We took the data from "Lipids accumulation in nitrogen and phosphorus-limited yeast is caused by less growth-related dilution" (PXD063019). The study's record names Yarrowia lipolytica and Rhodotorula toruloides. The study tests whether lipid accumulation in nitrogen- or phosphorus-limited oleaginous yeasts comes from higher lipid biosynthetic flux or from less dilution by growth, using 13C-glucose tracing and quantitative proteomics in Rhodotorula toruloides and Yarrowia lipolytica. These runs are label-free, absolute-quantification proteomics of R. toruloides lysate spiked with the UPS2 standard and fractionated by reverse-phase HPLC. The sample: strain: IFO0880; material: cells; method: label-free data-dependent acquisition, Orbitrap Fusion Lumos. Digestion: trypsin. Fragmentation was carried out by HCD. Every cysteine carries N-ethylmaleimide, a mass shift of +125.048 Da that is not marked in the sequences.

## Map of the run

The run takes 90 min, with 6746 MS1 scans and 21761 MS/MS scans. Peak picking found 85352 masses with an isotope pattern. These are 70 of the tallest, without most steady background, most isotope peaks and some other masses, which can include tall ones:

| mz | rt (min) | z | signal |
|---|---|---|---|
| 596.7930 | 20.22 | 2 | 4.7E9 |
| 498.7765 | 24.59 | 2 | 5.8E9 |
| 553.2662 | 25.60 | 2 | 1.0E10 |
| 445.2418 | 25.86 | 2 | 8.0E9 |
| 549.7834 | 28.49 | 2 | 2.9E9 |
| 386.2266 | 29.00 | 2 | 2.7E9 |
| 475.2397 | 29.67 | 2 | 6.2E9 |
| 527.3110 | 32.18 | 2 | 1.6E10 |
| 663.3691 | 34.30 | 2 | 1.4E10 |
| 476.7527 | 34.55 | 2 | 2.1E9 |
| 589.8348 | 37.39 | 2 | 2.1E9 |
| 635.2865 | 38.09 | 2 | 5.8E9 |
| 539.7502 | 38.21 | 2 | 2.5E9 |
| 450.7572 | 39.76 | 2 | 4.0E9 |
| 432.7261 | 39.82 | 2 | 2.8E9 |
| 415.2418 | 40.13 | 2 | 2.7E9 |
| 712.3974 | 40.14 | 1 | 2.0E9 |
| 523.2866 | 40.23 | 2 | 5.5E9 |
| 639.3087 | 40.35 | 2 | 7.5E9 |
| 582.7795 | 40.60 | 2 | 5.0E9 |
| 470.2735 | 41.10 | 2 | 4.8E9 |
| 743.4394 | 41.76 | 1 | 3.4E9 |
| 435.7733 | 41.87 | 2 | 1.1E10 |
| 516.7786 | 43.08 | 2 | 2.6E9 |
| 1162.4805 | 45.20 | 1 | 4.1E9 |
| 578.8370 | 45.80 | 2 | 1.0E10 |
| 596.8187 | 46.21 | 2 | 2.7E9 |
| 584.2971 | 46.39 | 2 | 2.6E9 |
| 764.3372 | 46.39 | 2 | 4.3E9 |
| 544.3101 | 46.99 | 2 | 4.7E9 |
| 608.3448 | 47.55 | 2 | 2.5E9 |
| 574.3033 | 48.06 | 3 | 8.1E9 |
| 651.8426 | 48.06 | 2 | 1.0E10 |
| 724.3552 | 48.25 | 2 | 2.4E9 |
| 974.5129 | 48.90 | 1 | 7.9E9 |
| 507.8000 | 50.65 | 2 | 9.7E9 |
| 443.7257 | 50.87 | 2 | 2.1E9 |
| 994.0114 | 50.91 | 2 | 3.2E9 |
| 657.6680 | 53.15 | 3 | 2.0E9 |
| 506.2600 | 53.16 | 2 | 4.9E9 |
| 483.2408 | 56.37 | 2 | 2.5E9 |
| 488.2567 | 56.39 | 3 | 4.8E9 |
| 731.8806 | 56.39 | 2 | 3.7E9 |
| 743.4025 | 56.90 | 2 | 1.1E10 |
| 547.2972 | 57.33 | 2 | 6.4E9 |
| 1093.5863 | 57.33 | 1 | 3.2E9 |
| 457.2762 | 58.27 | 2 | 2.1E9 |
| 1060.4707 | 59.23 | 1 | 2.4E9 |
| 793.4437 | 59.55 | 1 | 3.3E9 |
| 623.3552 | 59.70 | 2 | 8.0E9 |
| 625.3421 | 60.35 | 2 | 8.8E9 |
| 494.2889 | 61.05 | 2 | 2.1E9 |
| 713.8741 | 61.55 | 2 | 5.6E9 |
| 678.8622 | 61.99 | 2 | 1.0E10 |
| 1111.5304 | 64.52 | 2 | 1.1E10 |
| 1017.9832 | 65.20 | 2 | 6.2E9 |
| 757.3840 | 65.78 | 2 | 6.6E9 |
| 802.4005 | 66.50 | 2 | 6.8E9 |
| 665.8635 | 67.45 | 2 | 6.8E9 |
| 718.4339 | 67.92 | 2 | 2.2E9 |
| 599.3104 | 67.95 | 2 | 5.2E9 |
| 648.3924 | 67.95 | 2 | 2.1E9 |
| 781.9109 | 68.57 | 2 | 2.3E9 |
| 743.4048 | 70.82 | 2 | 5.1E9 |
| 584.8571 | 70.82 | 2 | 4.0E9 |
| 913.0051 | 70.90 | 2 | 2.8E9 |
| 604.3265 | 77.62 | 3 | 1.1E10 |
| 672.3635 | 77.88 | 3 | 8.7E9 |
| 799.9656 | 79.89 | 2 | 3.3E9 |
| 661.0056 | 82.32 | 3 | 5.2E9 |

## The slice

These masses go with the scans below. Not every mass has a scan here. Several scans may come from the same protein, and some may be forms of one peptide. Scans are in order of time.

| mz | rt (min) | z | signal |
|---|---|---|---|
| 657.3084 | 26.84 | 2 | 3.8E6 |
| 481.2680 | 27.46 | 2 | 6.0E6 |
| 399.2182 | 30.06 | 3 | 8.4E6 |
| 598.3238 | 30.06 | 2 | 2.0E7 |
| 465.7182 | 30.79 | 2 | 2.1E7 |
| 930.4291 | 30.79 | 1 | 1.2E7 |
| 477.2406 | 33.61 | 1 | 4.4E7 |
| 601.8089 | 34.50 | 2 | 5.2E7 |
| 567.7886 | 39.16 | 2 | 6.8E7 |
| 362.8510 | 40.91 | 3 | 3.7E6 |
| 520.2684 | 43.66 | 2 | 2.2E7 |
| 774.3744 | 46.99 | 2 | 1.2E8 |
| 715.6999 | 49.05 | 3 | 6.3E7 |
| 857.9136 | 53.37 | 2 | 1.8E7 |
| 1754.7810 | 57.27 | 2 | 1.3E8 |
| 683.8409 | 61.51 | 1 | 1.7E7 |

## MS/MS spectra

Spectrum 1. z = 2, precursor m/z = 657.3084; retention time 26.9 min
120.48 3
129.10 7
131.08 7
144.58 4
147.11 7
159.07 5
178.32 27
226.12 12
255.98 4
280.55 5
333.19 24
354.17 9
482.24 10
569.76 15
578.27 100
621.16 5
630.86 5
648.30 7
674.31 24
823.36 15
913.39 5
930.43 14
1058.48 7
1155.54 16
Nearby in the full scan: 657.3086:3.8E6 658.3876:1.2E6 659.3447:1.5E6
Assignment: no confident match

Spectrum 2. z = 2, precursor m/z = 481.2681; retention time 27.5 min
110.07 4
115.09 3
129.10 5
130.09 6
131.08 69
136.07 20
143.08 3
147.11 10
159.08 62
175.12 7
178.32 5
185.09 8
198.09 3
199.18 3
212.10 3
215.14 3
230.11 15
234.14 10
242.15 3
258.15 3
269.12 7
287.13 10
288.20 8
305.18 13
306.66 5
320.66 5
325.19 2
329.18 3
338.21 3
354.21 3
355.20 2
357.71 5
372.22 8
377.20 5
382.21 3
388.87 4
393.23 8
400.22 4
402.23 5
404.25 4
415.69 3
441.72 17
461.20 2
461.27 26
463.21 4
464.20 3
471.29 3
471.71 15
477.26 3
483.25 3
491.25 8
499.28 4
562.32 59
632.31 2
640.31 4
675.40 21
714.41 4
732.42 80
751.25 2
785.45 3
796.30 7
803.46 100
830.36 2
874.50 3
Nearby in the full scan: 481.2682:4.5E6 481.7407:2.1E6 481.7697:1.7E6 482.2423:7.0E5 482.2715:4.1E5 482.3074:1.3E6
Assignment: SAAGLTGVASK
Assignment confidence: near certain
Peaks accounted for: 803.46: y9; 732.42: y8; 131.08: a2; 159.08: b2; 562.32: y6; 461.27: y5; 675.40: y7; 230.11: b3; 305.18: y3; 234.14: y2; 287.13: b4; 147.11: y1; 372.22: a5; 393.23: y9-H2O++; 269.12: b4-H2O; 130.09: y1-NH3; 129.10: y1-H2O; 402.23: y9++; 357.71: y8-H2O++; 714.41: y8-H2O; 400.22: b5; 404.25: y4; 143.08: AA internal; 382.21: b5-H2O; 215.14: LT internal; 785.45: y9-H2O; 338.21: y7++; 212.10: b3-H2O; 242.15: AGL internal; 874.50: y10; 115.09: AA-CO internal; 483.25: b6-H2O; 258.15: TGV internal

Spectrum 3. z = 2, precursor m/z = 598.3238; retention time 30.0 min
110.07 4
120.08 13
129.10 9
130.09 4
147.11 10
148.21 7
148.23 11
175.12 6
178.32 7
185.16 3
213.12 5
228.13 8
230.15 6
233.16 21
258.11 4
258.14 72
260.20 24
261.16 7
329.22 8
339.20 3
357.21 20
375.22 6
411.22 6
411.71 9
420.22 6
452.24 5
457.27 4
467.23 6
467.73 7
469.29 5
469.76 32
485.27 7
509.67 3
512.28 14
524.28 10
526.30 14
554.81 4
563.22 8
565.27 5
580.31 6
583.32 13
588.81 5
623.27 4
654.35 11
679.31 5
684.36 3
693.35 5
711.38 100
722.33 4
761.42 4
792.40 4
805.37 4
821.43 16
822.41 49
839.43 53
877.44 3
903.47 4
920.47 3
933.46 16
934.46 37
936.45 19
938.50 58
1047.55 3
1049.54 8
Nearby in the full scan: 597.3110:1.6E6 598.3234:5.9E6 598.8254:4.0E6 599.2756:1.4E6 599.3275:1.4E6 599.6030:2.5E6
Assignment: SGIVQGAAHDLK
Assignment confidence: near certain
Peaks accounted for: 711.38: y7; 258.14: b3; 938.50: y9; 839.43: y8; 822.41: y8-NH3; 469.76: y9++; 260.20: y2; 357.21: b4; 936.45: b10; 821.43: b9; 512.28: y4; 526.30: y10++; 583.32: y5; 654.35: y6; 147.11: y1; 524.28: b6-H2O; 129.10: y1-H2O; 411.71: y8-NH3++; 329.22: a4; 228.13: VQ internal; 1049.54: b11; 485.27: b5; 375.22: y3; 230.15: a3; 411.22: b9++; 420.22: y8++; 554.81: y11++; 457.27: a5; 110.07: imm. H; 130.09: y1-NH3; 684.36: b8; 339.20: b4-H2O

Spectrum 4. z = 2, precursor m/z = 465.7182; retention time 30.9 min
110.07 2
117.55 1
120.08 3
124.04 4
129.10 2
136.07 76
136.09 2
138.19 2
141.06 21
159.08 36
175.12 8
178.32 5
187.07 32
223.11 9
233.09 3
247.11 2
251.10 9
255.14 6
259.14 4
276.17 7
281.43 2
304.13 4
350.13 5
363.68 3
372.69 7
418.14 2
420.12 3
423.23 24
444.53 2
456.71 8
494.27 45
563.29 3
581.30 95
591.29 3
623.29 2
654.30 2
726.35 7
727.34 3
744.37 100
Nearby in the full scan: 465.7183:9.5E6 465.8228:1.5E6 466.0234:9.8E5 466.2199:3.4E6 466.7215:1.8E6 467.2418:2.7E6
Assignment: GEYSAFTR
Assignment confidence: near certain
Peaks accounted for: 744.37: y6; 581.30: y5; 136.07: imm. Y; 494.27: y4; 159.08: a2; 187.07: b2; 423.23: y3; 223.11: YS-CO internal; 251.10: YS internal; 456.71: p-H2O++; 175.12: y1; 726.35: y6-H2O; 276.17: y2; 372.69: y6++; 350.13: b3; 259.14: y2-NH3; 727.34: y6-NH3; 563.29: y5-H2O; 233.09: YS-H2O internal; 363.68: y6-H2O++; 120.08: imm. F

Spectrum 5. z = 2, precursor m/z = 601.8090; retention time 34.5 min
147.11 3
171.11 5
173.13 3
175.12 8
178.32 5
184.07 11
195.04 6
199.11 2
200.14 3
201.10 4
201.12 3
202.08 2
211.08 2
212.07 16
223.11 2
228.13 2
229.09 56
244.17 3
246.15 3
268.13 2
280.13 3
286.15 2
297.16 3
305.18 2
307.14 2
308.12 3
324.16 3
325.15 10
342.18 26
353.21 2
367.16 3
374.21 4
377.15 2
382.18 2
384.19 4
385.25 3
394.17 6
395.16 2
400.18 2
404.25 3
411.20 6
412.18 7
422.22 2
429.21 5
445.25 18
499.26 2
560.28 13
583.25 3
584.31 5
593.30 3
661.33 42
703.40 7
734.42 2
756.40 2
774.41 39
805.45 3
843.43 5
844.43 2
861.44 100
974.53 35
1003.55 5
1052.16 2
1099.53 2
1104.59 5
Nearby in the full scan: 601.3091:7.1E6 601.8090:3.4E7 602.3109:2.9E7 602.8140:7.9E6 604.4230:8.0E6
Assignment: NNLSLTDAQAR
Assignment confidence: near certain
Peaks accounted for: 861.44: y8; 229.09: b2; 661.33: y6; 774.41: y7; 974.53: y9; 342.18: b3; 445.25: y4; 212.07: b2-NH3; 560.28: y5; 325.15: b3-NH3; 175.12: y1; 412.18: b4-NH3; 411.20: b4-H2O; 843.43: y8-H2O; 429.21: b4; 201.10: a2; 374.21: y3; 200.14: NL-CO internal; 593.30: p-NH3++; 246.15: y2; 201.12: LS internal; 324.16: b3-H2O; 173.13: LS-CO internal; 228.13: NL internal; 211.08: b2-H2O; 756.40: y7-H2O; 422.22: y8-H2O++

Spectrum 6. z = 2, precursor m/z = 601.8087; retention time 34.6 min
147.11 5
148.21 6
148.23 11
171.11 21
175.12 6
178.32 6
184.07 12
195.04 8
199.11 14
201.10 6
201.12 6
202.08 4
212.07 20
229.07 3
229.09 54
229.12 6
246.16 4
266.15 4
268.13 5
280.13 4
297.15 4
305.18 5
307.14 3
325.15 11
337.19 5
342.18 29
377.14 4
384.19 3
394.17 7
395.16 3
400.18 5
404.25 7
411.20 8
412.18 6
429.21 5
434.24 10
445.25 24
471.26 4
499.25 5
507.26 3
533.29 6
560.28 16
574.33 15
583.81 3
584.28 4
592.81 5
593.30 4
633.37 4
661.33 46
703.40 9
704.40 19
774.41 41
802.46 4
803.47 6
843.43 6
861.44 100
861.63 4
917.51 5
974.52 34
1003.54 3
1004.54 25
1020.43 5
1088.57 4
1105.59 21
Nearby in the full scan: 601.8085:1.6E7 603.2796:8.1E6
Same precursor as scan 5 and at about the same time. The peaks in common include that scan's y1, y2, y4, y5, y6, y7, y8 and y9.
Assignment: NNLSLTDAQAR
Assignment confidence: near certain
Peaks accounted for: 861.44: y8; 229.09: b2; 661.33: y6; 774.41: y7; 974.52: y9; 342.18: b3; 445.25: y4; 212.07: b2-NH3; 560.28: y5; 325.15: b3-NH3; 411.20: b4-H2O; 412.18: b4-NH3; 175.12: y1; 843.43: y8-H2O; 201.10: a2; 201.12: LS internal; 429.21: b4; 593.30: p-NH3++; 246.16: y2; 1088.57: y10

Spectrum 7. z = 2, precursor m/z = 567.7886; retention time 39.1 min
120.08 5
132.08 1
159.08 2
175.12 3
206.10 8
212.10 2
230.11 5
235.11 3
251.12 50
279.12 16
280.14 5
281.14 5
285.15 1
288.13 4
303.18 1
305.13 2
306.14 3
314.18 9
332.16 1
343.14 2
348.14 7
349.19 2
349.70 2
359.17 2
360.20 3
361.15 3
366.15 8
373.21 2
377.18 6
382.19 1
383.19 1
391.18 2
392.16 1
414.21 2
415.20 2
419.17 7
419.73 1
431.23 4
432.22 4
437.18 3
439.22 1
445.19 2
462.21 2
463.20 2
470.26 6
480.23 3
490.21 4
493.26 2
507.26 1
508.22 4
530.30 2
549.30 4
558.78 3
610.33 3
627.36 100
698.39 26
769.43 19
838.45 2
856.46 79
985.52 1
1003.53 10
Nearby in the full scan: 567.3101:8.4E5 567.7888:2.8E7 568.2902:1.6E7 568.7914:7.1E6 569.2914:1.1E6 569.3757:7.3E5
Assignment: MFSAAPVAGQR
Assignment confidence: near certain
Peaks accounted for: 627.36: y6; 856.46: y9; 251.12: a2; 698.39: y7; 769.43: y8; 279.12: b2; 1003.53: y10; 314.18: y6++; 366.15: b3; 419.17: b4-H2O; 348.14: b3-H2O; 377.18: FSAA internal; 120.08: imm. F; 230.11: SAA internal; 508.22: b5; 431.23: y4; 490.21: b5-H2O; 288.13: FSA-H2O internal; 437.18: b4; 360.20: y3; 480.23: a5; 306.14: FSA internal; 235.11: FS internal; 558.78: p-H2O++; 610.33: y6-NH3; 175.12: y1; 349.70: y7++; 530.30: y5; 212.10: SAA-H2O internal; 493.26: y10-H2O++; 159.08: SA internal; 838.45: y9-H2O; 414.21: y4-NH3; 419.73: y9-H2O++; 303.18: y2; 985.52: y10-H2O

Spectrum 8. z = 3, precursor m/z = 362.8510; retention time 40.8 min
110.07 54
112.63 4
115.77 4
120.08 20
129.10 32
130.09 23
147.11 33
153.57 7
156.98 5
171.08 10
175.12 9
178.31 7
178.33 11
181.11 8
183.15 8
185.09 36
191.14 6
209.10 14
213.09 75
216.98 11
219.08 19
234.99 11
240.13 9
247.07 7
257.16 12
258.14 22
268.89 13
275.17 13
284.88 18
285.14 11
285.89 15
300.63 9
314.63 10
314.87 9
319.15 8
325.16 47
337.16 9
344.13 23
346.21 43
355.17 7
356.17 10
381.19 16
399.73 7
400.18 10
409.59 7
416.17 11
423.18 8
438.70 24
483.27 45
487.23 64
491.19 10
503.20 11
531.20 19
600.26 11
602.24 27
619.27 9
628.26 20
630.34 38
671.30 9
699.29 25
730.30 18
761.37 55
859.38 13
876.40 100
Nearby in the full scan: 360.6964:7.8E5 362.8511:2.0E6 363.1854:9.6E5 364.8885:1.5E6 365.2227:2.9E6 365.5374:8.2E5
Assignment: IPDMFHAQK
Assignment confidence: near certain
Peaks accounted for: 876.40: y7; 213.09: PD internal; 487.23: y8++; 761.37: y6; 110.07: imm. H; 325.16: y8+++; 483.27: y4; 346.21: y3; 630.34: y5; 185.09: PD-CO internal; 147.11: y1; 129.10: y1-H2O; 699.29: PDMFHA internal; 438.70: y7++; 130.09: y1-NH3; 344.13: PDM internal; 258.14: y2-NH3; 120.08: imm. F; 628.26: PDMFH internal; 531.20: DMFH internal; 381.19: y6++; 209.10: HA internal; 275.17: y2; 859.38: y7-NH3; 416.17: MFH internal; 285.14: FH internal; 356.17: FHA internal; 491.19: PDMF internal; 337.16: HAQ internal; 181.11: HA-CO internal; 183.15: a2

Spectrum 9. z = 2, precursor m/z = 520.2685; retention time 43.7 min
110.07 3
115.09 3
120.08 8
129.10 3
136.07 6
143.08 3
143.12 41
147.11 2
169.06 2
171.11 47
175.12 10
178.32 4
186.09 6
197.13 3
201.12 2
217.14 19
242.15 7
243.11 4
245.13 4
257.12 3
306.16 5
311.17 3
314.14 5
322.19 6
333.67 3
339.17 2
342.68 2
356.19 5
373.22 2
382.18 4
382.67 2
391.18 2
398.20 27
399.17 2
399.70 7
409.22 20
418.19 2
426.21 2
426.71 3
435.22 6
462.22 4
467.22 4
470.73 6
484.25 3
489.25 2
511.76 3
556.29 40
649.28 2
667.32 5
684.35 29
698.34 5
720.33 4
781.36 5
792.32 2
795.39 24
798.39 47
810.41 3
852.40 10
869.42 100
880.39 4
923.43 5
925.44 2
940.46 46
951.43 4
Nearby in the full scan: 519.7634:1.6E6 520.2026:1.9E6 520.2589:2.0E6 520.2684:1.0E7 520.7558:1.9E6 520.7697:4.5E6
Assignment: VAANQFSFR
Assignment confidence: near certain
Peaks accounted for: 869.42: y7; 798.39: y6; 171.11: b2; 940.46: y8; 143.12: a2; 556.29: y4; 684.35: y5; 409.22: y3; 852.40: y7-NH3; 175.12: y1; 120.08: imm. F; 242.15: b3; 399.70: y6++; 470.73: y8++; 186.09: AN internal; 322.19: y2; 435.22: y7++; 667.32: y5-NH3; 356.19: b4; 923.43: y8-NH3; 781.36: y6-NH3; 314.14: ANQ internal; 243.11: NQ internal; 462.22: y8-NH3++; 467.22: b5-NH3; 484.25: b5; 257.12: AAN internal; 333.67: y5-H2O++; 143.08: AA internal; 115.09: AA-CO internal; 426.21: y7-H2O++; 342.68: y5++; 339.17: b4-NH3; 391.18: y6-NH3++

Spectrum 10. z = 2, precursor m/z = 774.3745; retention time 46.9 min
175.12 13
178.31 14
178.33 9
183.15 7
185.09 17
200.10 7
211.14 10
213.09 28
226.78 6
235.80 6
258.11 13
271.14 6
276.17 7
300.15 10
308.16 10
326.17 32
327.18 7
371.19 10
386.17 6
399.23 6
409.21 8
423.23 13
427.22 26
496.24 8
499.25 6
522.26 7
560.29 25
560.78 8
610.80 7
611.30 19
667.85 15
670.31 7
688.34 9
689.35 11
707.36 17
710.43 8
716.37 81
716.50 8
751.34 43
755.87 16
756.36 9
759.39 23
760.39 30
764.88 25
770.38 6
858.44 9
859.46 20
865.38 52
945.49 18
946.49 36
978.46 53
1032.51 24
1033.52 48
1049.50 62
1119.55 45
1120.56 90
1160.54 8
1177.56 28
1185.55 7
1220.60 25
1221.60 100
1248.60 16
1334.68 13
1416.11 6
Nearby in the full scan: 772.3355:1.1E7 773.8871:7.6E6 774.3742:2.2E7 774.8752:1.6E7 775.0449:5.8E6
Assignment: LGEAQALNGGDEAFR
Assignment confidence: near certain
Peaks accounted for: 1049.50: y10; 978.46: y9; 865.38: y8; 751.34: y7; 1177.56: y11; 1248.60: y12; 175.12: y1; 258.11: GEA internal; 371.19: b4; 300.15: b3; 1160.54: y11-NH3; 522.26: y4; 386.17: GEAQ internal; 499.25: b5; 271.14: AQA internal

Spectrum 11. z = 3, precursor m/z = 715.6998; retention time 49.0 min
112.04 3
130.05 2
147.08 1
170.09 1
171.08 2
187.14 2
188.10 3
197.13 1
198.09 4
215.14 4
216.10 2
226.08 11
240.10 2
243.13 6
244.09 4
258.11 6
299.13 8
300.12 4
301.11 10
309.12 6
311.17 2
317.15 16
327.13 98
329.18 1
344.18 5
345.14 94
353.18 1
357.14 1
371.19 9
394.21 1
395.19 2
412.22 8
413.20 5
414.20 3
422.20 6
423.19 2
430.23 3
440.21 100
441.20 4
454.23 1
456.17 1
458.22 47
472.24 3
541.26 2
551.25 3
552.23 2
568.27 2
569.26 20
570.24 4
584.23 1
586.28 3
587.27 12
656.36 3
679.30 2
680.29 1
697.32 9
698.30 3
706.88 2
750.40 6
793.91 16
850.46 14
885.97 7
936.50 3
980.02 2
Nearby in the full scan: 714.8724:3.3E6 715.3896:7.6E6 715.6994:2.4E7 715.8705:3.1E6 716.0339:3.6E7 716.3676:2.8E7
Assignment: DASTALSSTPTSLSSAVTHRR
Assignment confidence: very likely
Peaks accounted for: 793.91: y15++; 850.46: y16++; 885.97: y17++; 750.40: y14++; 656.36: y12++; 936.50: y18++; 541.26: b6-H2O; 706.88: y13++; 980.02: y19++; 357.14: b4-H2O

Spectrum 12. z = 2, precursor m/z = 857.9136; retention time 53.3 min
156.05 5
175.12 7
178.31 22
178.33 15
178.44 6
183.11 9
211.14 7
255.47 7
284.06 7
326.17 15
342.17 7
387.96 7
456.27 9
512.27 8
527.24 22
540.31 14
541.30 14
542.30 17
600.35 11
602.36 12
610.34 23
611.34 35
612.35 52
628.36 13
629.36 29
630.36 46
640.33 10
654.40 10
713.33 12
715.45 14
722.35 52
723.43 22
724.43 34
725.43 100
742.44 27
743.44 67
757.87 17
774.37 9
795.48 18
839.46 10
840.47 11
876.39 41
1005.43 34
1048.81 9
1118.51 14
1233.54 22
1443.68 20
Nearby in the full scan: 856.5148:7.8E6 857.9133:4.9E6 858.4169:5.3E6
Assignment: ISAPLDLEGGENNTER
Assignment confidence: very likely
Peaks accounted for: 722.35: y13++; 876.39: y8; 1005.43: y9; 1233.54: y11; 1443.68: y13; 757.87: y14++; 326.17: PLD internal; 1118.51: y10; 713.33: y13-H2O++; 839.46: b8; 183.11: b2-H2O; 175.12: y1

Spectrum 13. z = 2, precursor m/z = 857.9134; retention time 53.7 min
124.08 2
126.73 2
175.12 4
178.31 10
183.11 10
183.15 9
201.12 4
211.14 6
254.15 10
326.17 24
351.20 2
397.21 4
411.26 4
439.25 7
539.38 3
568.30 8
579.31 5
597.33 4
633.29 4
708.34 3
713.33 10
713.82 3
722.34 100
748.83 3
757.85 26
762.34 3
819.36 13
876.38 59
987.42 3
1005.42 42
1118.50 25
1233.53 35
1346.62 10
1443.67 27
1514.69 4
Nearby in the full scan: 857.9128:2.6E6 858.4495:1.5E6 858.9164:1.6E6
The same precursor as scan 12 and at about the same time. The peaks in common include scan 12's y1, y8, y9, y10, y11, y13, y13++ and y14++.
Assignment: ISAPLDLEGGENNTER
Assignment confidence: near certain
Peaks accounted for: 722.34: y13++; 876.38: y8; 1005.42: y9; 1233.53: y11; 1443.67: y13; 757.85: y14++; 1118.50: y10; 326.17: PLD internal; 819.36: y7; 183.11: b2-H2O; 713.33: y13-H2O++; 1346.62: y12; 254.15: b3-H2O; 183.15: PL-CO internal; 568.30: PLDLE internal; 439.25: PLDL internal; 211.14: PL internal; 579.31: b6-H2O; 1514.69: y14; 597.33: b6; 201.12: b2; 175.12: y1; 633.29: y5; 397.21: APLD internal; 762.34: y6; 713.82: y13-NH3++; 351.20: b4-H2O

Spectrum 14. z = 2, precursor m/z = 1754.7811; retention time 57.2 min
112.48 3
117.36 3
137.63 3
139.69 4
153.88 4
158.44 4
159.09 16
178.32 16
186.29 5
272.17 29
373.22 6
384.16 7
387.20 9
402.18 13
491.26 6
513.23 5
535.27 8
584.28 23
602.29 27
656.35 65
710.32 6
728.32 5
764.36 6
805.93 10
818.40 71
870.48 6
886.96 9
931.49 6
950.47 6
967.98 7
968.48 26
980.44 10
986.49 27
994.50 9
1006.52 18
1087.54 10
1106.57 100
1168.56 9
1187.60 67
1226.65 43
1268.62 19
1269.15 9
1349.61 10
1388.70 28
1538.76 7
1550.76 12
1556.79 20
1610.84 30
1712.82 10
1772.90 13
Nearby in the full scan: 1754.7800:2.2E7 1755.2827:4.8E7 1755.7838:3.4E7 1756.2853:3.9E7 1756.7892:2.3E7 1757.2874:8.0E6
Assignment: not identified

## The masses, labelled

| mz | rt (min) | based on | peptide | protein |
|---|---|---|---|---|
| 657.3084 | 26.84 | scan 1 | no label | - |
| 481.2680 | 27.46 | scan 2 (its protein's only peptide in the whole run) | SAAGLTGVASK | RHTO0S12e01816g1_1 (A0A061BEB3) (rests on one peptide) |
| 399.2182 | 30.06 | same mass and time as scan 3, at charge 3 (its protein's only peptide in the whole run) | SGIVQGAAHDLK | Uncharacterized protein (A0A2T0AE64) (rests on one peptide) |
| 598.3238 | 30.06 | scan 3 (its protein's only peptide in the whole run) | SGIVQGAAHDLK | Uncharacterized protein (A0A2T0AE64) (rests on one peptide) |
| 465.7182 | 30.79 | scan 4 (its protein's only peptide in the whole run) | GEYSAFTR | PITH domain-domain containing protein (A0A0K3C8C3) (rests on one peptide) |
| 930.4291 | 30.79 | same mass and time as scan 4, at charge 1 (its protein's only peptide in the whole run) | GEYSAFTR | PITH domain-domain containing protein (A0A0K3C8C3) (rests on one peptide) |
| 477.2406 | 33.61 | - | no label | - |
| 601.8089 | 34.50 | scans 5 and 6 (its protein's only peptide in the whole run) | NNLSLTDAQAR | Dephospho-CoA kinase (A0A0K3CR18) (rests on one peptide) |
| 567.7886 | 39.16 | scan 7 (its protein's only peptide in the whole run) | MFSAAPVAGQR | Homoserine kinase (A0A0K3CB67) (rests on one peptide) |
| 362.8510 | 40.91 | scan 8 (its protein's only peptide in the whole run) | IPDMFHAQK | RGS domain-containing protein (A0A0K3CKQ8) (rests on one peptide) |
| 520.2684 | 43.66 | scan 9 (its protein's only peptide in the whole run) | VAANQFSFR | Aspartic protease (A0A511KNU4) (rests on one peptide) |
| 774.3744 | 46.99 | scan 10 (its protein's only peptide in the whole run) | LGEAQALNGGDEAFR | BY PROTMAP: gi|647394802|emb|CDR36036.1| RHTO0S01e12772g1_1 [Rhodosporidium toruloides] (A0A0K3C6M6) (rests on one peptide) |
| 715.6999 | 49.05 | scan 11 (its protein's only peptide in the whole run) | DASTALSSTPTSLSSAVTHRR | Mmc1 C-terminal domain-containing protein (A0A0K3CCG0) (rests on one peptide) |
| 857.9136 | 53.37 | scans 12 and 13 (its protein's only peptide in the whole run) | ISAPLDLEGGENNTER | Glutathione S-transferase, C-terminal-like protein (A0A0K3CLG9) (rests on one peptide) |
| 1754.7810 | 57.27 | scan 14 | no label | - |
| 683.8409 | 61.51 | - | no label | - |